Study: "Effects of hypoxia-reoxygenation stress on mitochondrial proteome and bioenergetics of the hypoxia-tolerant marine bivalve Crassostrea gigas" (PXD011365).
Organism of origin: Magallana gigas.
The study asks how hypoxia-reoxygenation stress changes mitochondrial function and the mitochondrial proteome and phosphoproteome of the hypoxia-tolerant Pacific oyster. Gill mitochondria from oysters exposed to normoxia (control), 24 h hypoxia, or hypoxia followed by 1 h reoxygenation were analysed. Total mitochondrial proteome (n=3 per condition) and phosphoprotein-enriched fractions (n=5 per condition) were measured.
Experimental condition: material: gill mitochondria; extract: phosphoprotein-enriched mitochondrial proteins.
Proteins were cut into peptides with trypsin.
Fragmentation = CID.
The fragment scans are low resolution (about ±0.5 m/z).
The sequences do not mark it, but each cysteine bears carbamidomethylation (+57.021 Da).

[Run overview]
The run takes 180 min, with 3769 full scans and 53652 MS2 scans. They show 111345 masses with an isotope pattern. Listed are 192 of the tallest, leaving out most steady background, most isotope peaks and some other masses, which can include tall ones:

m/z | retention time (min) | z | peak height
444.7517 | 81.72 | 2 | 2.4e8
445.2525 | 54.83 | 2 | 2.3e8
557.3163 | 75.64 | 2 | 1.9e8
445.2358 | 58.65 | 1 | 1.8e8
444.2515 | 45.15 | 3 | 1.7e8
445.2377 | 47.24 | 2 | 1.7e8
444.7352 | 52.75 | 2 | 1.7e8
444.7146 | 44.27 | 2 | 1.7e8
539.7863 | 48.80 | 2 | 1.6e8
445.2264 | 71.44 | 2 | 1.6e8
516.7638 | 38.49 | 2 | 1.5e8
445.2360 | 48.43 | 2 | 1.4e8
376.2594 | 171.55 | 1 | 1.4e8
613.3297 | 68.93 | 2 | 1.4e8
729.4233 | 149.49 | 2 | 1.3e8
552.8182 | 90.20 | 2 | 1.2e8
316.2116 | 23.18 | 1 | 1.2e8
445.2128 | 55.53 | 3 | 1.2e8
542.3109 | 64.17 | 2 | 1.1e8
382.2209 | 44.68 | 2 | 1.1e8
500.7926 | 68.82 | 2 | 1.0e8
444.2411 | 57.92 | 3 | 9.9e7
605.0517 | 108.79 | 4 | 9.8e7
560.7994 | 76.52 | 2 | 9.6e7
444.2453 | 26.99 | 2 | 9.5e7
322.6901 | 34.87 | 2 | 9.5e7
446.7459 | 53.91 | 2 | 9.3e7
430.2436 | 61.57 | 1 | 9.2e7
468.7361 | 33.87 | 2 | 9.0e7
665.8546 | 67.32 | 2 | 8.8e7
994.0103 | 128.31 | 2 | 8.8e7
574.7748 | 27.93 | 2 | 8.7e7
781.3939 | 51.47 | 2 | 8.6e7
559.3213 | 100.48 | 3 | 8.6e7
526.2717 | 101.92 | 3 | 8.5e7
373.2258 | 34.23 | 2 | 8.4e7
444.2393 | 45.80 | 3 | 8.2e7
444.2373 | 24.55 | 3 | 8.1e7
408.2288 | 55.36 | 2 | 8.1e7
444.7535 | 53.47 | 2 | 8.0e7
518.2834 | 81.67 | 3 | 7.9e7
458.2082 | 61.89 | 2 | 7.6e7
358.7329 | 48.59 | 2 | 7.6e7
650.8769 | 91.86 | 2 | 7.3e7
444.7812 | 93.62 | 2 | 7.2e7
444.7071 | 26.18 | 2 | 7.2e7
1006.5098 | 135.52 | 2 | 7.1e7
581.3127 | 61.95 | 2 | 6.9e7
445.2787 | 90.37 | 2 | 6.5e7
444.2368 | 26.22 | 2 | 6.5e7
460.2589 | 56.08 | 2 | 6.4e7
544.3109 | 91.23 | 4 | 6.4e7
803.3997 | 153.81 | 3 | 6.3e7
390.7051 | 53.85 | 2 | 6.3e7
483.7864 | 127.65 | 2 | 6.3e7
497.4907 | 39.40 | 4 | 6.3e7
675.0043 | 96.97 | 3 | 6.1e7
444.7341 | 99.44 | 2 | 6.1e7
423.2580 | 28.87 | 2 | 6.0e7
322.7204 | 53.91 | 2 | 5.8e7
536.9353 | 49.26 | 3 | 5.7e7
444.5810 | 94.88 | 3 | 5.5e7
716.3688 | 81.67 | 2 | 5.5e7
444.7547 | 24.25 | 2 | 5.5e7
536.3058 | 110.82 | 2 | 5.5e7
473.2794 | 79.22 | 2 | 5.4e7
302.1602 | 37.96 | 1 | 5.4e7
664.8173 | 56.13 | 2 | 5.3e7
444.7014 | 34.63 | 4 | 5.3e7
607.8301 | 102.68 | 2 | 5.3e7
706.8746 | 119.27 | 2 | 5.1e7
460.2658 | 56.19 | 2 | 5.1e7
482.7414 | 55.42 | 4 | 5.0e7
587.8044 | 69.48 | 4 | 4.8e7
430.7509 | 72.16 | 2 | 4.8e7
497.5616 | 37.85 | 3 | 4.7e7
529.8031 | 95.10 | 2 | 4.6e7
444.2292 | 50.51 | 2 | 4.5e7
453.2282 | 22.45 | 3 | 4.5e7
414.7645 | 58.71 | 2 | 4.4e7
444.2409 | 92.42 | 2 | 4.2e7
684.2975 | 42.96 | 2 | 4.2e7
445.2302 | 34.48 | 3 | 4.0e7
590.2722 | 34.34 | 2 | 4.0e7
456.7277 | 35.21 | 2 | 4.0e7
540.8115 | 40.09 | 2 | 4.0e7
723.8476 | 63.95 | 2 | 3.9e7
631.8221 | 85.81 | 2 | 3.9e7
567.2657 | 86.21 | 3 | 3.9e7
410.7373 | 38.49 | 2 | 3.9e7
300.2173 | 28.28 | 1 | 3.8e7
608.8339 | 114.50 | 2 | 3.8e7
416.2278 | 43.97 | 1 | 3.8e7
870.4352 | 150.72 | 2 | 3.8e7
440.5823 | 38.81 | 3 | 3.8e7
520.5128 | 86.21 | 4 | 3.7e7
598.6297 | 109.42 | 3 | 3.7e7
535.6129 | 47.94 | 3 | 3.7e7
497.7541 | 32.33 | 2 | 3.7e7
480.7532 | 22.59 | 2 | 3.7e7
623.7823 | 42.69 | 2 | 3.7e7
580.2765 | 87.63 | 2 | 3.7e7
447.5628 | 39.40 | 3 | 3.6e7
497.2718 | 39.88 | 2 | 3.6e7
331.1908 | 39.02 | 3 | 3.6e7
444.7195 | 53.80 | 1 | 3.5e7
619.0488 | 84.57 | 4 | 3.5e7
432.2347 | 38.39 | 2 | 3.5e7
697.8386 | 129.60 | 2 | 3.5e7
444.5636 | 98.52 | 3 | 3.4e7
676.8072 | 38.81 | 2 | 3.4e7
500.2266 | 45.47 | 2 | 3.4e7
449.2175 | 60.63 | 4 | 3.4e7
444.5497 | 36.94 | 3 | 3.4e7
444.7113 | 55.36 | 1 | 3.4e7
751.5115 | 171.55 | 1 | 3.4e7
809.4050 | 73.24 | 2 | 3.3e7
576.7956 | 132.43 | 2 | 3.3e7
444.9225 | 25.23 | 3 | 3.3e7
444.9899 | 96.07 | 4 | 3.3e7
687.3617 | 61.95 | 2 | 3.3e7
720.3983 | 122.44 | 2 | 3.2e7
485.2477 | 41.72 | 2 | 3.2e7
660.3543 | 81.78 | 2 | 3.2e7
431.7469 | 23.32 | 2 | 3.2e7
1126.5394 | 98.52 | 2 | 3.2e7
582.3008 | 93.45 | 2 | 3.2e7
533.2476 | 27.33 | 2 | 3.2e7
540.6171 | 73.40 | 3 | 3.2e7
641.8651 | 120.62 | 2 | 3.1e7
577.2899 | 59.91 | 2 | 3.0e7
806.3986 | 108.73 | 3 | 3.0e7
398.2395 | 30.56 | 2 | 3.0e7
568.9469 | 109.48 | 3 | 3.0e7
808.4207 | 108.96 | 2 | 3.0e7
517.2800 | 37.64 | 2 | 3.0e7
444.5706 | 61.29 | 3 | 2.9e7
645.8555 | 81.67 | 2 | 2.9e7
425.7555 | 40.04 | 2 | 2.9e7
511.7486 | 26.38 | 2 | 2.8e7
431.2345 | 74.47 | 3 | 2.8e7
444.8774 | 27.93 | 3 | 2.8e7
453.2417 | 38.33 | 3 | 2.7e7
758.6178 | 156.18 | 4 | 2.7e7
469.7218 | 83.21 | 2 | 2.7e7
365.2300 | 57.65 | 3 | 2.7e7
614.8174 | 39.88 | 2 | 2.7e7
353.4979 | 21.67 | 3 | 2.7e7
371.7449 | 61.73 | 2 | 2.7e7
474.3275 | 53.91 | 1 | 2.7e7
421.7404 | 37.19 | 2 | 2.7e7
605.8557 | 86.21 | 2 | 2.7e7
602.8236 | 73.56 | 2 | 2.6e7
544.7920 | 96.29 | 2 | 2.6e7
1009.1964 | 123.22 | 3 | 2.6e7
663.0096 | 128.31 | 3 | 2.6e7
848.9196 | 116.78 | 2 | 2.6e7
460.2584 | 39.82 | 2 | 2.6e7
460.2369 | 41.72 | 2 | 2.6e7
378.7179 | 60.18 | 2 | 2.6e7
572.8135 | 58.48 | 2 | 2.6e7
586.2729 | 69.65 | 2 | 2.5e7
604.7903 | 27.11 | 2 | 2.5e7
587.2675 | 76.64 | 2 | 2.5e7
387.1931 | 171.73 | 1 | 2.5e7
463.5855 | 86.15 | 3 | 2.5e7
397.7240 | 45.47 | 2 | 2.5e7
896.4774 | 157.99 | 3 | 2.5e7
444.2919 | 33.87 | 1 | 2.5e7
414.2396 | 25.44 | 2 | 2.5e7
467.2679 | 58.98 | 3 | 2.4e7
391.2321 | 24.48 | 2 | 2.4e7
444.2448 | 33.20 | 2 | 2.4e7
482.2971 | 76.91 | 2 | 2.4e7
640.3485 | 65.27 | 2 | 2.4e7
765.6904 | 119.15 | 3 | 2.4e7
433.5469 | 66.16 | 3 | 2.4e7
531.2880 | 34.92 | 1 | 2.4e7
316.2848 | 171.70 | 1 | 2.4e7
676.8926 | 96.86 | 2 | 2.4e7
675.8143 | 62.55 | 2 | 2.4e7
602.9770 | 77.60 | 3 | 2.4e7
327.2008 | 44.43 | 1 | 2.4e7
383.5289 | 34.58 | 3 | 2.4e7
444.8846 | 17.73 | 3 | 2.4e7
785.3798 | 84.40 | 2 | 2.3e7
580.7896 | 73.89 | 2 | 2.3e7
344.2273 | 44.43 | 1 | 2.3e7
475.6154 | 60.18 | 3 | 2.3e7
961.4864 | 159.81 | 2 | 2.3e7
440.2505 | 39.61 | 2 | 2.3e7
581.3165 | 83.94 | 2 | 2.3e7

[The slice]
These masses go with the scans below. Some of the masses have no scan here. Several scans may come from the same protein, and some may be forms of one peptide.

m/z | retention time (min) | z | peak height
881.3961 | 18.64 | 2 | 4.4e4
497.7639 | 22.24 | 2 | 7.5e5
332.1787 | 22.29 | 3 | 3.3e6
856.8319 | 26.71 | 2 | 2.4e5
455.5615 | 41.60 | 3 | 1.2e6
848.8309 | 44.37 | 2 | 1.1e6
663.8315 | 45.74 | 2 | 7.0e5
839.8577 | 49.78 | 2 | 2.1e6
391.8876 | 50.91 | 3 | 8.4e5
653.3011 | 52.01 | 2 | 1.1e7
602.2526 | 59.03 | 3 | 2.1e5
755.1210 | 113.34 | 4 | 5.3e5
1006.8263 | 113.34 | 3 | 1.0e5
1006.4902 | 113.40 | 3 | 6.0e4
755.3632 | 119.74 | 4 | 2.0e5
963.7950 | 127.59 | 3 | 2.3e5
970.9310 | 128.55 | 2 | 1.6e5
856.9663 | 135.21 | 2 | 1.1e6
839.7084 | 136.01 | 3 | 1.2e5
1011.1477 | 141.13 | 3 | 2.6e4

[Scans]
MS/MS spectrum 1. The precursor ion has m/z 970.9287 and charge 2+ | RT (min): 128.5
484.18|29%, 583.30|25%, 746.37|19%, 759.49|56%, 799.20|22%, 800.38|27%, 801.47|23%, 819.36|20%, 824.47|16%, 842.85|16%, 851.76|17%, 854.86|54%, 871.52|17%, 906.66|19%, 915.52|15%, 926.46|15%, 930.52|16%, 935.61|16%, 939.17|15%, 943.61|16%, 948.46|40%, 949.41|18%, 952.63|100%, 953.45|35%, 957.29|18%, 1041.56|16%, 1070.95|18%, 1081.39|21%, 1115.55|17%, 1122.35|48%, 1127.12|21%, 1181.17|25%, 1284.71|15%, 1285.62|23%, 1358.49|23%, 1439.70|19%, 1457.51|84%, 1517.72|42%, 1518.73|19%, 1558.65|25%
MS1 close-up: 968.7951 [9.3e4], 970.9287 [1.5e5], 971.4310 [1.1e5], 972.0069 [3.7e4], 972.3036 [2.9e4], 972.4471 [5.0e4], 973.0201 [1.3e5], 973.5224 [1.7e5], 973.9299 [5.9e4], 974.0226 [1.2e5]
Peak annotations:
m/z 484.18: y_5
m/z 583.30: y_6 +V
m/z 746.37: y_7 +Y
m/z 1122.35: y_10 +FDN
m/z 1285.62: y_11 +Y
m/z 819.36: b_7
m/z 1081.39: b_9 +FD
m/z 1358.49: b_11 +NY
m/z 1457.51: b_12 +V
m/z 1558.65: b_13 +T
m/z 957.29: y_9-H2O
m/z 948.46: b_8-H2O
m/z 1439.70: b_12-H2O
Candidate peptides:
- TLPSQEYFDNYVTGSGY (90%)
Protein: Transporter (A0A8W8I2D8, Magallana gigas)

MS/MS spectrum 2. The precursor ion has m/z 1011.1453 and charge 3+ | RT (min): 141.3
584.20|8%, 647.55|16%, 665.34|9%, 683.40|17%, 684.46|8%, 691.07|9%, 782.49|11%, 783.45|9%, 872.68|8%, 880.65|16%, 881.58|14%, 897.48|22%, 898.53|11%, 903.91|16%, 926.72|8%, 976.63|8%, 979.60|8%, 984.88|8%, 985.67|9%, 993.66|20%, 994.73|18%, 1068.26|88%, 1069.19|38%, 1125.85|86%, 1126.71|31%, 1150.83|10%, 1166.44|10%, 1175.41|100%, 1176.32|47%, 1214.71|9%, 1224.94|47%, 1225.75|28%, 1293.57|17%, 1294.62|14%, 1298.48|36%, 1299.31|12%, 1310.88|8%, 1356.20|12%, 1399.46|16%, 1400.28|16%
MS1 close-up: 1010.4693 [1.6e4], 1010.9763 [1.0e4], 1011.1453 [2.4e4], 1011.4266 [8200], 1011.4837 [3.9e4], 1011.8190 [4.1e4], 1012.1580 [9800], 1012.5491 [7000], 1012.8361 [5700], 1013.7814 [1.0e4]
Peak annotations:
m/z 647.55: y_11^2
m/z 691.07: y_12^2 +S
m/z 926.72: y_17^2
m/z 1068.26: y_19^2 +PW
m/z 1125.85: y_20^2 +D
m/z 1175.41: y_21^2 +V
m/z 1224.94: y_22^2 +V
m/z 1298.48: y_23^2 +F
m/z 1399.46: y_25^2 +SD
m/z 584.20: b_5
m/z 683.40: b_6 +V
m/z 782.49: b_7 +V
m/z 897.48: b_8 +D
m/z 665.34: b_6-H2O
m/z 976.63: b_9-H2O
m/z 684.46: b_6 M+1
m/z 898.53: b_8 M+1
Candidate peptides:
- YASDFVVDPWGLETASPNDVHLQVEN(deam)K (40%)
- YASDFVVDPWGLETASPN(deam)DVHLQVENK (25%)
- YASDFVVDPWGLETASPNDVHLQ(deam)VENK (20%)
Protein: a variant or close relative of Transporter (A0A8W8I2D8, Magallana gigas)

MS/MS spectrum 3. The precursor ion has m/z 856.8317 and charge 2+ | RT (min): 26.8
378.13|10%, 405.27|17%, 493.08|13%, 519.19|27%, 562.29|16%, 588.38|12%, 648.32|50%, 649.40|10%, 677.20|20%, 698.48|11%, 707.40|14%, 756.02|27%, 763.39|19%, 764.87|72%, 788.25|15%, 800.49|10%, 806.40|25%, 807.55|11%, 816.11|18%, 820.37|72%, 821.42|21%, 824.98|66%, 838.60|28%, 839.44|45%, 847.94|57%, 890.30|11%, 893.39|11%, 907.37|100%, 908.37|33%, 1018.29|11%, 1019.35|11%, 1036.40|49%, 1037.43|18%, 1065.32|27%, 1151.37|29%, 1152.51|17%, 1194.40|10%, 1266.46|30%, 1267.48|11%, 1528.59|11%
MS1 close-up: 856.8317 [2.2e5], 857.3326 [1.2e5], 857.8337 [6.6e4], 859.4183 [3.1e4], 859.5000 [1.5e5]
Peak annotations:
m/z 405.27: y_3 +TER
m/z 519.19: y_4 +N
m/z 648.32: y_5 +E
m/z 763.39: y_6 +D
m/z 820.37: y_7 +G
m/z 907.37: y_8 +S
m/z 1036.40: y_9 +E
m/z 1151.37: y_10 +D
m/z 1266.46: y_11 +D
m/z 707.40: y_12^2 +M(ox)
m/z 1528.59: y_13 +D
m/z 764.87: y_13^2
m/z 800.49: y_14^2 +A
m/z 562.29: b_5
m/z 677.20: b_6 +D
m/z 806.40: b_7 +E
m/z 893.39: b_8 +S
m/z 1065.32: b_10 +GD
m/z 1194.40: b_11 +E
m/z 890.30: y_8-NH3
m/z 1019.35: y_9-NH3
m/z 698.48: y_12-H2O^2
m/z 788.25: b_7-H2O
m/z 847.94: prec-H2O^2
m/z 649.40: y_5 M+1
m/z 807.55: b_7 M+1
m/z 821.42: y_7 M+1
m/z 908.37: y_8 M+1
m/z 1037.43: y_9 M+1
m/z 1152.51: y_10 M+1
m/z 1267.48: y_11 M+1
Candidate peptides:
- LADM(ox)DDESGDENTER (99%)
Protein: a variant or close relative of Transporter (A0A8W8I2D8, Magallana gigas)

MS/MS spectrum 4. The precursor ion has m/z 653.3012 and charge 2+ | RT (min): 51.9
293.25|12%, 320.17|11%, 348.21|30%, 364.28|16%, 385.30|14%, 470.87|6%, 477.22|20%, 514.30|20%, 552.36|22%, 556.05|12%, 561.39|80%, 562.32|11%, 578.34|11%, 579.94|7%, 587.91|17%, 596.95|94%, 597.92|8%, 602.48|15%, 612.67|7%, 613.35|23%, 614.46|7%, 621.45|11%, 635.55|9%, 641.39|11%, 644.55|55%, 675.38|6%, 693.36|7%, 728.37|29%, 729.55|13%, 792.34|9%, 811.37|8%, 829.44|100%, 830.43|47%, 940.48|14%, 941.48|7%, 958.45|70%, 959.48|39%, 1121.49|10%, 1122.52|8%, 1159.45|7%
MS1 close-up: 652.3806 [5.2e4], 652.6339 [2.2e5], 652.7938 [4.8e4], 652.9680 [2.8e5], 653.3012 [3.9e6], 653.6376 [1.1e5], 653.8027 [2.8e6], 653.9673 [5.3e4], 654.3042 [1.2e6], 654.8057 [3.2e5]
Peak annotations:
m/z 385.30: y_3 +THK
m/z 514.30: y_4 +E
m/z 613.35: y_5 +V
m/z 728.37: y_6 +D
m/z 829.44: y_7 +T
m/z 958.45: y_8 +E
m/z 1121.49: y_9 +Y
m/z 561.39: y_9^2
m/z 596.95: y_10^2 +A
m/z 348.21: b_3 +(ac)-AAY
m/z 477.22: b_4 +E
m/z 578.34: b_5 +T
m/z 693.36: b_6 +D
m/z 792.34: b_7 +V
m/z 1159.45: b_10 +ETH
m/z 811.37: y_7-H2O
m/z 940.48: y_8-H2O
m/z 470.87: y_8-H2O^2
m/z 552.36: y_9-H2O^2
m/z 587.91: y_10-H2O^2
m/z 675.38: b_6-H2O
m/z 320.17: a_3
m/z 644.55: prec-H2O^2
m/z 614.46: y_5 M+1
m/z 729.55: y_6 M+1
m/z 830.43: y_7 M+1
m/z 959.48: y_8 M+1
m/z 1122.52: y_9 M+1
Candidate peptides:
- (ac)-AAYETDVETHK (99%)
Protein: Transporter (A0A8W8I2D8, Magallana gigas)

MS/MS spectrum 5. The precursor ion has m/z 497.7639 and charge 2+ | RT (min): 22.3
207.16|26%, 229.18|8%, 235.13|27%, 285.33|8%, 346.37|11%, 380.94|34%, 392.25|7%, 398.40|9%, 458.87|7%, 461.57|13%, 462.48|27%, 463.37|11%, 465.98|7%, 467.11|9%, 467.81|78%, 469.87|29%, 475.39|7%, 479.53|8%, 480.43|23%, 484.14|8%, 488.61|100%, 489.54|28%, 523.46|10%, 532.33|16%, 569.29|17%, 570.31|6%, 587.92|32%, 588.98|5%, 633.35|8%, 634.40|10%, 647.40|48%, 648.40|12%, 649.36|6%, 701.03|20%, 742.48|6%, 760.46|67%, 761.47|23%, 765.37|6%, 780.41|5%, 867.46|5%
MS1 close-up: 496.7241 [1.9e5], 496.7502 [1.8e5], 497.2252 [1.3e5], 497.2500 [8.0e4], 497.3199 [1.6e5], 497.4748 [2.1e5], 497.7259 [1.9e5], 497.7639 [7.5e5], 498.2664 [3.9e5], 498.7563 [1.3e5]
Peak annotations:
m/z 346.37: y_3 +KAK
m/z 532.33: y_5 +AD
m/z 647.40: y_6 +D
m/z 760.46: y_7 +L
m/z 380.94: y_7^2
m/z 462.48: y_8^2 +Y
m/z 235.13: b_2 +AY
m/z 649.36: b_6
m/z 742.48: y_7-H2O
m/z 207.16: a_2
m/z 488.61: prec-H2O^2
m/z 648.40: y_6 M+1
m/z 761.47: y_7 M+1
Candidate peptides:
- AYLDADKAK (99%)
Protein: Transporter (A0A8W8I2D8, Magallana gigas)

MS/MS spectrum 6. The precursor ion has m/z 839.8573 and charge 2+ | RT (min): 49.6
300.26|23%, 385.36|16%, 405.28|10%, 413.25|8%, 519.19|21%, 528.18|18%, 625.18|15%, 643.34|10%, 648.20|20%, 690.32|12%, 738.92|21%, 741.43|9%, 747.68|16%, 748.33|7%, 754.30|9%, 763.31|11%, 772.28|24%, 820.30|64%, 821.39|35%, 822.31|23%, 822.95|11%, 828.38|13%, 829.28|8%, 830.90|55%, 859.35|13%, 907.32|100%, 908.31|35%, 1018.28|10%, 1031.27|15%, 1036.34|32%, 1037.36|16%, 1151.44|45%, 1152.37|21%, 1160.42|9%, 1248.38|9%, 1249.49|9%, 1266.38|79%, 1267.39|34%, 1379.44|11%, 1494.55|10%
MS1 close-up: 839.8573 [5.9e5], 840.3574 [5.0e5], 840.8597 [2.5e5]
Peak annotations:
m/z 405.28: y_3 +TER
m/z 519.19: y_4 +N
m/z 648.20: y_5 +E
m/z 763.31: y_6 +D
m/z 820.30: y_7 +G
m/z 907.32: y_8 +S
m/z 1036.34: y_9 +E
m/z 1151.44: y_10 +D
m/z 1266.38: y_11 +D
m/z 1379.44: y_12 +I
m/z 690.32: y_12^2
m/z 1494.55: y_13 +D
m/z 747.68: y_13^2
m/z 300.26: b_3 +LAD
m/z 413.25: b_4 +I
m/z 528.18: b_5 +D
m/z 643.34: b_6 +D
m/z 772.28: b_7 +E
m/z 859.35: b_8 +S
m/z 1031.27: b_10 +GD
m/z 1160.42: b_11 +E
m/z 1018.28: y_9-H2O
m/z 1248.38: y_11-H2O
m/z 738.92: y_13-H2O^2
m/z 625.18: b_6-H2O
m/z 754.30: b_7-H2O
m/z 830.90: prec-H2O^2
m/z 821.39: y_7 M+1
m/z 908.31: y_8 M+1
m/z 1037.36: y_9 M+1
m/z 1152.37: y_10 M+1
m/z 1249.49: y_11-H2O M+1
m/z 1267.39: y_11 M+1
Candidate peptides:
- LADIDDESGDENTER (99%)
Protein: Transporter (A0A8W8I2D8, Magallana gigas)

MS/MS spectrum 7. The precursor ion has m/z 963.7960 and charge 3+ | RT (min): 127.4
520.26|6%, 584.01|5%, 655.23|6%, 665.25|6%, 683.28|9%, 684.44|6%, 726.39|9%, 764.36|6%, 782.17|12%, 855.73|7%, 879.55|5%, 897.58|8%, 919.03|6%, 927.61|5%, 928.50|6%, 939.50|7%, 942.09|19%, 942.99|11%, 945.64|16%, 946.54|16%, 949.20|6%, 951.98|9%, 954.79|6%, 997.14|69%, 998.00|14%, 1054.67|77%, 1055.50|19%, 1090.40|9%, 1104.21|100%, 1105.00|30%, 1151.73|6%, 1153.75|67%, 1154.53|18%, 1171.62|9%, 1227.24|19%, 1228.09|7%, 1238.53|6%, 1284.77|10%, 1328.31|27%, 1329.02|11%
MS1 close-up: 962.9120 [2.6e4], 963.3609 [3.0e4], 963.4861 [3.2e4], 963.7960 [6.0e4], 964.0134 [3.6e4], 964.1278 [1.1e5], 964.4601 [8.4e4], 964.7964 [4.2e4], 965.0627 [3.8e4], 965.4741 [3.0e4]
Peak annotations:
m/z 726.39: y_6
m/z 1151.73: y_10
m/z 1238.53: y_11 +S
m/z 855.73: y_16^2
m/z 997.14: y_18^2 +PW
m/z 1104.21: y_20^2 +VD
m/z 1153.75: y_21^2 +V
m/z 1227.24: y_22^2 +F
m/z 1284.77: y_23^2 +D
m/z 1328.31: y_24^2 +S
m/z 683.28: b_6
m/z 897.58: b_8 +VD
m/z 939.50: y_17-H2O^2
m/z 764.36: b_7-H2O
m/z 782.17: b_14-H2O^2 or b_7
m/z 1054.67: y_9 or y_19^2
Candidate peptides:
- YASDFVVDPWGLETASPNDVHLQSNK (99%)
Protein: Transporter (A0A8W8I2D8, Magallana gigas)

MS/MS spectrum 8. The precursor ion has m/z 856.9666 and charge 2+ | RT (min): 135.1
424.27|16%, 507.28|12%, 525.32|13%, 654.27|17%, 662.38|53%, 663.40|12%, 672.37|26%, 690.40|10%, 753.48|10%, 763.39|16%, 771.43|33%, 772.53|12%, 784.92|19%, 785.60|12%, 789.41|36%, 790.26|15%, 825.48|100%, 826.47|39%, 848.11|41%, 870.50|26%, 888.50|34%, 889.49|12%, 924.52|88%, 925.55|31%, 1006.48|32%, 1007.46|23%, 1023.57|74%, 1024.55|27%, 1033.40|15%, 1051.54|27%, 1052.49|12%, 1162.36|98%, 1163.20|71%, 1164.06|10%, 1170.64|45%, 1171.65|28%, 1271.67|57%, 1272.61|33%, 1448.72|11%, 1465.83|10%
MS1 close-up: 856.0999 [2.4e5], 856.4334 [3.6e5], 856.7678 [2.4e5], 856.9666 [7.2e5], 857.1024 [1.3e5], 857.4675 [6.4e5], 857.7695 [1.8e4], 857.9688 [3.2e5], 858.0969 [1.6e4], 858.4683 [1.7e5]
Peak annotations:
m/z 662.38: y_6
m/z 825.48: y_7 +Y
m/z 924.52: y_8 +V
m/z 1023.57: y_9 +V
m/z 1170.64: y_10 +F
m/z 1271.67: y_11 +T
m/z 784.92: y_14^2 +PSL
m/z 690.40: b_7
m/z 789.41: b_8 +V
m/z 888.50: b_9 +V
m/z 1051.54: b_10 +Y
m/z 1465.83: b_14
m/z 424.27: b_5-H2O
m/z 525.32: b_6-H2O
m/z 672.37: b_7-H2O
m/z 771.43: b_8-H2O
m/z 870.50: b_9-H2O
m/z 848.11: prec-H2O^2
m/z 663.40: y_6 M+1
m/z 772.53: b_8-H2O M+1
m/z 790.26: b_8 M+1
m/z 826.47: y_7 M+1
m/z 889.49: b_9 M+1
m/z 925.55: y_8 M+1
m/z 1024.55: y_9 M+1
m/z 1052.49: b_10 M+1
m/z 1171.65: y_10 M+1
m/z 1272.61: y_11 M+1
Candidate peptides:
- SGPSLTFVVYPFAVTK (99%)
Protein: Transporter (A0A8W8I2D8, Magallana gigas)

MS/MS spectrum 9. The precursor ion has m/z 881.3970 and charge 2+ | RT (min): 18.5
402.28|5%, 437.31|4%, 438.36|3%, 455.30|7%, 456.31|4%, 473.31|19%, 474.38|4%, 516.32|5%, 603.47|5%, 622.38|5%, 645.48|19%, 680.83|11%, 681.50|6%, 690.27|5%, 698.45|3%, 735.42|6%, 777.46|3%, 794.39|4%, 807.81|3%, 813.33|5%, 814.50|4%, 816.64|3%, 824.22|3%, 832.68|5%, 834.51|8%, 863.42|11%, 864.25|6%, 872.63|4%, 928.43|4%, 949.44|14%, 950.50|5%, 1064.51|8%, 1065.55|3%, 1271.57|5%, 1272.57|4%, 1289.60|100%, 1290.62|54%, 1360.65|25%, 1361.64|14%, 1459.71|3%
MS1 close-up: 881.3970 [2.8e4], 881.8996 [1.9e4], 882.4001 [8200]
Peak annotations:
m/z 516.32: y_5
m/z 603.47: y_6 +S
m/z 690.27: y_7 +S
m/z 777.46: y_8 +S
m/z 834.51: y_9 +G
m/z 949.44: y_10 +N(deam)
m/z 1064.51: y_11 +D
m/z 1289.60: y_13 +PQ
m/z 645.48: y_13^2
m/z 1360.65: y_14 +A
m/z 680.83: y_14^2
m/z 1459.71: y_15 +V
m/z 794.39: y_16^2 +Q
m/z 402.28: b_4
m/z 473.31: b_5 +A
m/z 698.45: b_7 +PQ
m/z 813.33: b_8 +D
m/z 928.43: b_9 +N(deam)
m/z 1271.57: y_13-H2O
m/z 455.30: b_5-H2O
m/z 872.63: prec-H2O^2
m/z 474.38: b_5 M+1
m/z 950.50: y_10 M+1
m/z 1065.55: y_11 M+1
m/z 1290.62: y_13 M+1
m/z 1361.64: y_14 M+1
Candidate peptides:
- SSQVAPQDN(deam)GSSSGPTNK (99%)
Protein: EB domain-containing protein (A0A8W8NVH3, Magallana gigas)

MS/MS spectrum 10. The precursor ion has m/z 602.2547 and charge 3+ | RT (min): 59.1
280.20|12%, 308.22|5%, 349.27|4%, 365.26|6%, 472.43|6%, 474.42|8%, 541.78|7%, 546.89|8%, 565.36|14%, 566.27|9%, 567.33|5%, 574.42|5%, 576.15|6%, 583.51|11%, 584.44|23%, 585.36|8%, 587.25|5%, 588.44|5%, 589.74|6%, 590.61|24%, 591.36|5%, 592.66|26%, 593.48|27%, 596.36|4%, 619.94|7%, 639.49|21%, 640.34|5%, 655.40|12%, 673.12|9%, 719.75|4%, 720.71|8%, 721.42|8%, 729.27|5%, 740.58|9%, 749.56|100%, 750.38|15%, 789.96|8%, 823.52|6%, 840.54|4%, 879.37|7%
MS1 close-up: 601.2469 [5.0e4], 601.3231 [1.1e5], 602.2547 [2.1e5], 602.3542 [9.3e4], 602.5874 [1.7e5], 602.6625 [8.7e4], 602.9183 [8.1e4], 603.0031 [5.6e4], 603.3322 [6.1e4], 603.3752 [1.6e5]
Peak annotations:
m/z 349.27: y_3 +SSR
m/z 565.36: y_5 +TD
m/z 840.54: y_7 +FQ
m/z 546.89: y_9^2 +HD
m/z 639.49: y_11^2 +GQ
m/z 720.71: y_12^2 +Y
m/z 749.56: y_13^2 +G
m/z 308.22: b_2 +CF
m/z 365.26: b_3 +G
m/z 280.20: a_2
Candidate peptides:
- CFGYGQHDFQTDSSR (90%)
Protein: Uncharacterized protein (A0A8W8M353, Magallana gigas)

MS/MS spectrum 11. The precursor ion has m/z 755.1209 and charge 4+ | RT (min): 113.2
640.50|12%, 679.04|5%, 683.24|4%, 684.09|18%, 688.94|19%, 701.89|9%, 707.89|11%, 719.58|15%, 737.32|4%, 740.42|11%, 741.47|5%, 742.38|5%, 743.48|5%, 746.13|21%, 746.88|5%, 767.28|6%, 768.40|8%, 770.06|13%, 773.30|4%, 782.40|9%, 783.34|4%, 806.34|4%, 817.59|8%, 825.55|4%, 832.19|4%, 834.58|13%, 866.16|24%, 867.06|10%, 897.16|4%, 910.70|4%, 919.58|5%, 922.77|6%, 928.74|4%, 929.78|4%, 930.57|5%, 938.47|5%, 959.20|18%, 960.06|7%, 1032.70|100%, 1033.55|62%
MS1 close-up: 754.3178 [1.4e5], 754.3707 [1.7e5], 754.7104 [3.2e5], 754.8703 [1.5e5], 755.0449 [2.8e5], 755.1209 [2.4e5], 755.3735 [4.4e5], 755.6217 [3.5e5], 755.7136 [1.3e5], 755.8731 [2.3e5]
Peak annotations:
m/z 640.50: y_11^2
m/z 684.09: y_12^2 +S
m/z 719.58: y_13^2 +A
m/z 770.06: y_14^2 +T
m/z 834.58: y_15^2 +E
m/z 919.58: y_17^2 +GL
m/z 707.89: y_19^3 +PW
m/z 746.13: y_20^3 +D
m/z 683.24: b_6
m/z 782.40: b_7 +V
m/z 740.42: b_13^2
m/z 1032.70: b_19^2
m/z 783.34: b_7 M+1
Candidate peptides:
- YASDFVVDPWGLETASPNDVHLQSNKK (90%)
Protein: Transporter (A0A8W8I2D8, Magallana gigas)

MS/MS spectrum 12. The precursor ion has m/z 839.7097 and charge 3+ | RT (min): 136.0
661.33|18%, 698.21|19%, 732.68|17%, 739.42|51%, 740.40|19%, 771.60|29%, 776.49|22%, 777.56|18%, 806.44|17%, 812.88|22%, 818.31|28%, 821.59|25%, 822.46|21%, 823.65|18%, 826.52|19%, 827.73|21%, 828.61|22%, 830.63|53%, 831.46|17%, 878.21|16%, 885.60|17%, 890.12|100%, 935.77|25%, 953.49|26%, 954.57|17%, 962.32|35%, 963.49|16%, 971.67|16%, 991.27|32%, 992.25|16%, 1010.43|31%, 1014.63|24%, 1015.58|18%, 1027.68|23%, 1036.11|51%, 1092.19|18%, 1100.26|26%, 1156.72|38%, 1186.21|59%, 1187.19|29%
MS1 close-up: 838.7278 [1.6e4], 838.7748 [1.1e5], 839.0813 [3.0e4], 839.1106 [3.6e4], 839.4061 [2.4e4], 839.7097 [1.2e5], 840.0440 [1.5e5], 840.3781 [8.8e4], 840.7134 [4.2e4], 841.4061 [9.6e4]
Peak annotations:
m/z 806.44: y_7
m/z 953.49: y_8 +F
m/z 1010.43: y_9 +G
m/z 890.12: y_16^2
m/z 739.42: b_6
m/z 698.21: b_12^2
m/z 1186.21: b_21^2
m/z 740.40: b_6 M+1
Candidate peptides:
- ALYDFEPENEGELGFNEGDMIK (90%)
Protein: Endophilin-A2 (A0A8W8ICQ7, Magallana gigas)

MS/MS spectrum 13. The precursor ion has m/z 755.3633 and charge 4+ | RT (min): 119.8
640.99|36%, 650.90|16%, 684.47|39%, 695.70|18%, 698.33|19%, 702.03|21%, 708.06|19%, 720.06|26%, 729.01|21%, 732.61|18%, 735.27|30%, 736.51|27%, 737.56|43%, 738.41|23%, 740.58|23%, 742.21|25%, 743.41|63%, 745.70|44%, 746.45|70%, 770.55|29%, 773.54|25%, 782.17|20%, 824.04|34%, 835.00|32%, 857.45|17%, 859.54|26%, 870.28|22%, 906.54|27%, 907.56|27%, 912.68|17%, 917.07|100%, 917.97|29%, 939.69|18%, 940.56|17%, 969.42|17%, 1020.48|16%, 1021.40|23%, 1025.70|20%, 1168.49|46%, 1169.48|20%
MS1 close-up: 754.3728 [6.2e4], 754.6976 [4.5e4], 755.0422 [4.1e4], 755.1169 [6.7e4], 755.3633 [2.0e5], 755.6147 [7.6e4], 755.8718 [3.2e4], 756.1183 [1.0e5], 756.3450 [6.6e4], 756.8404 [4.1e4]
Peak annotations:
m/z 640.99: y_11^2
m/z 684.47: y_12^2 +S
m/z 720.06: y_13^2 +A
m/z 770.55: y_14^2 +T
m/z 835.00: y_15^2 +E
m/z 746.45: y_20^3
m/z 1168.49: y_21^2 +V
m/z 740.58: b_13^2
m/z 870.28: b_16^2 +TAS
m/z 782.17: b_7 or b_14-H2O^2
Candidate peptides:
- YASDFVVDPWGLETASPNDVHLQSN(deam)KK (35%)
- YASDFVVDPWGLETASPN(deam)DVHLQSNKK (30%)
- YASDFVVDPWGLETASPNDVHLQ(deam)SNKK (15%)
Protein: Transporter (A0A8W8I2D8, Magallana gigas)

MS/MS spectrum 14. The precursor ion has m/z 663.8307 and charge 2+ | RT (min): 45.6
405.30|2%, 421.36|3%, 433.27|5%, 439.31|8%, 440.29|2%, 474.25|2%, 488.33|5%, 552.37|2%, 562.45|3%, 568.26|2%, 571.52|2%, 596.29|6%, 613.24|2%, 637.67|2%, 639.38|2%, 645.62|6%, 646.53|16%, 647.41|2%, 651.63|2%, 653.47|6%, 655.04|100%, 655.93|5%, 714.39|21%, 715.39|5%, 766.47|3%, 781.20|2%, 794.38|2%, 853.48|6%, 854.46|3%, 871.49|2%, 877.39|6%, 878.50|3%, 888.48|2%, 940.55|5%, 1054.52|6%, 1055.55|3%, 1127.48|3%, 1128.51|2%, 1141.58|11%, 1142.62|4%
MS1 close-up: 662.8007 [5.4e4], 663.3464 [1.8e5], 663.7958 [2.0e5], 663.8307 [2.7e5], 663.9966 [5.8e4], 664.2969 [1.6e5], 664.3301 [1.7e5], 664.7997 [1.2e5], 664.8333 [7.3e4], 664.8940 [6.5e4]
Peak annotations:
m/z 439.31: y_3 +YEK
m/z 552.37: y_4 +I
m/z 653.47: y_5 +T
m/z 766.47: y_6 +I
m/z 853.48: y_7 +S
m/z 940.55: y_8 +S
m/z 1054.52: y_9 +N
m/z 1141.58: y_10 +S
m/z 571.52: y_10^2
m/z 474.25: b_5
m/z 888.48: b_9
m/z 871.49: b_9-NH3
m/z 655.04: prec-H2O^2
m/z 440.29: y_3 M+1
m/z 854.46: y_7 M+1
m/z 1055.55: y_9 M+1
m/z 1142.62: y_10 M+1
Candidate peptides:
- NASNSSITIYEK (99%)
Protein: Novel STAND NTPase 3 domain-containing protein (CGI_10026128, K1QTJ2, Magallana gigas)

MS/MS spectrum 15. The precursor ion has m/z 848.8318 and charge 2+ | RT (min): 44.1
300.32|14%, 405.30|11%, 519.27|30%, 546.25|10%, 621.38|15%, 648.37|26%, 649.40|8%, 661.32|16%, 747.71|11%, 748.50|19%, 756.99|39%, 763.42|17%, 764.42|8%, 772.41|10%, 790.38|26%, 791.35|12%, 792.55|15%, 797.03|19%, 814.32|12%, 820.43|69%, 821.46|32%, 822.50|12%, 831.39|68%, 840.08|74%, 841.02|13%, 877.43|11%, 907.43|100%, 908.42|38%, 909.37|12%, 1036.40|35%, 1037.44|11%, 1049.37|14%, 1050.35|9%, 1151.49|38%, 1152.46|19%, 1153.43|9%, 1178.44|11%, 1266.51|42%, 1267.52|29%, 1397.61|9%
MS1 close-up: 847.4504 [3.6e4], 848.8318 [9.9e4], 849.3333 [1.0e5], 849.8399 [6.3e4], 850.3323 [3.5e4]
Against scan 3, the neutral mass is about 16.00 Da lighter. Shared peaks include that scan's y_4, y_5, y_6, y_7, y_8, y_9, y_10 and y_11. Shifted by that mass: scan 3's b_5 to 546.25, b_6 to 661.32, b_7 to 790.38, b_8 to 877.43, b_10 to 1049.37.
Peak annotations:
m/z 405.30: y_3 +TER
m/z 519.27: y_4 +N
m/z 648.37: y_5 +E
m/z 763.42: y_6 +D
m/z 820.43: y_7 +G
m/z 907.43: y_8 +S
m/z 1036.40: y_9 +E
m/z 1151.49: y_10 +D
m/z 1266.51: y_11 +D
m/z 1397.61: y_12 +M
m/z 756.99: y_13^2 +D
m/z 792.55: y_14^2 +A
m/z 300.32: b_3 +LAD
m/z 546.25: b_5 +MD
m/z 661.32: b_6 +D
m/z 790.38: b_7 +E
m/z 877.43: b_8 +S
m/z 1049.37: b_10 +GD
m/z 1178.44: b_11 +E
m/z 772.41: b_7-H2O
m/z 840.08: prec-H2O^2
m/z 649.40: y_5 M+1
m/z 764.42: y_6 M+1
m/z 791.35: b_7 M+1
m/z 821.46: y_7 M+1
m/z 908.42: y_8 M+1
m/z 1037.44: y_9 M+1
m/z 1050.35: b_10 M+1
m/z 1152.46: y_10 M+1
m/z 1267.52: y_11 M+1
Candidate peptides:
- LADMDDESGDENTER (99%)
Protein: a variant or close relative of Transporter (A0A8W8I2D8, Magallana gigas)

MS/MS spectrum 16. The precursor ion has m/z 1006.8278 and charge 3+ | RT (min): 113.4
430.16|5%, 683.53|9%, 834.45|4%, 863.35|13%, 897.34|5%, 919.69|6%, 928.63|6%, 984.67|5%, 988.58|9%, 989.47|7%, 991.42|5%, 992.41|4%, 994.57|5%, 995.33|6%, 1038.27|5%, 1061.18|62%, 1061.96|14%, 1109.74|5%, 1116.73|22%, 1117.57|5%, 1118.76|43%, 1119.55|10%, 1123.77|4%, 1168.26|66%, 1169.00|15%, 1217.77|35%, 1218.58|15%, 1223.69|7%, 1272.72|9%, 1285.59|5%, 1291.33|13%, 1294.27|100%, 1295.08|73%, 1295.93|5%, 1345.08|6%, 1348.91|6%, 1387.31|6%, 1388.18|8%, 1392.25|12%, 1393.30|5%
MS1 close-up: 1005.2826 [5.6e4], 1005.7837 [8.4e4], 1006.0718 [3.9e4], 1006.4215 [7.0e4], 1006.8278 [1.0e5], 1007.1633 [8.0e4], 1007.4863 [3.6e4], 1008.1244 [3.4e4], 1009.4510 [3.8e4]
Peak annotations:
m/z 834.45: y_15^2
m/z 919.69: y_17^2 +GL
m/z 1061.18: y_19^2 +PW
m/z 1118.76: y_20^2 +D
m/z 1168.26: y_21^2 +V
m/z 1217.77: y_22^2 +V
m/z 1291.33: y_23^2 +F
m/z 1348.91: y_24^2 +D
m/z 1392.25: y_25^2 +S
m/z 928.63: y_25^3
m/z 683.53: b_6
m/z 897.34: b_8 +VD
m/z 994.57: b_9 +P
m/z 1109.74: y_20-H2O^2
Candidate peptides:
- YASDFVVDPWGLETASPNDVHLQSNKK at M+1 (90%)
Protein: Transporter (A0A8W8I2D8, Magallana gigas)

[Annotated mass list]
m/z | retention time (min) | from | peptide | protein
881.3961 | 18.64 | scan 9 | SSQVAPQDN(deam)GSSSGPTNK | EB domain-containing protein (A0A8W8NVH3)
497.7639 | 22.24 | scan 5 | AYLDADKAK | Transporter (A0A8W8I2D8)
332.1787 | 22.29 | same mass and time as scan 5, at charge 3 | AYLDADKAK | Transporter (A0A8W8I2D8)
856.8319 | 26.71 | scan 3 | LADM(ox)DDESGDENTER | a variant or close relative of Transporter (A0A8W8I2D8)
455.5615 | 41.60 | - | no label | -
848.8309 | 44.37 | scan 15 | LADMDDESGDENTER | a variant or close relative of Transporter (A0A8W8I2D8)
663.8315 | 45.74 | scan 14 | NASNSSITIYEK | Novel STAND NTPase 3 domain-containing protein (K1QTJ2)
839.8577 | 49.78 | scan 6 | LADIDDESGDENTER | Transporter (A0A8W8I2D8)
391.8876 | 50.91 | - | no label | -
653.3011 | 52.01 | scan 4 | (ac)-AAYETDVETHK | Transporter (A0A8W8I2D8)
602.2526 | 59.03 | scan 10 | CFGYGQHDFQTDSSR | Uncharacterized protein (A0A8W8M353)
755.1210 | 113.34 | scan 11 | YASDFVVDPWGLETASPNDVHLQSNKK | Transporter (A0A8W8I2D8)
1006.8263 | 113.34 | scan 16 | YASDFVVDPWGLETASPNDVHLQSNKK at M+1 | Transporter (A0A8W8I2D8)
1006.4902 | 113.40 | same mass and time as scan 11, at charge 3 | YASDFVVDPWGLETASPNDVHLQSNKK | Transporter (A0A8W8I2D8)
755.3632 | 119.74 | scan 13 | YASDFVVDPWGLETASPNDVHLQSN(deam)KK (site uncertain) | Transporter (A0A8W8I2D8)
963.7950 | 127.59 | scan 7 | YASDFVVDPWGLETASPNDVHLQSNK | Transporter (A0A8W8I2D8)
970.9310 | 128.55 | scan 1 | TLPSQEYFDNYVTGSGY | Transporter (A0A8W8I2D8)
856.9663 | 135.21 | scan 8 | SGPSLTFVVYPFAVTK | Transporter (A0A8W8I2D8)
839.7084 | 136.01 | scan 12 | ALYDFEPENEGELGFNEGDMIK | Endophilin-A2 (A0A8W8ICQ7)
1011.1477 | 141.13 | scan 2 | YASDFVVDPWGLETASPNDVHLQVEN(deam)K (site uncertain) | a variant or close relative of Transporter (A0A8W8I2D8)

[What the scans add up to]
- Scans 1, 2, 3, 4, 5, 6, 7, 8, 11, 13, 15 and 16: 9 peptides of Transporter (A0A8W8I2D8, Magallana gigas) or of its close relatives.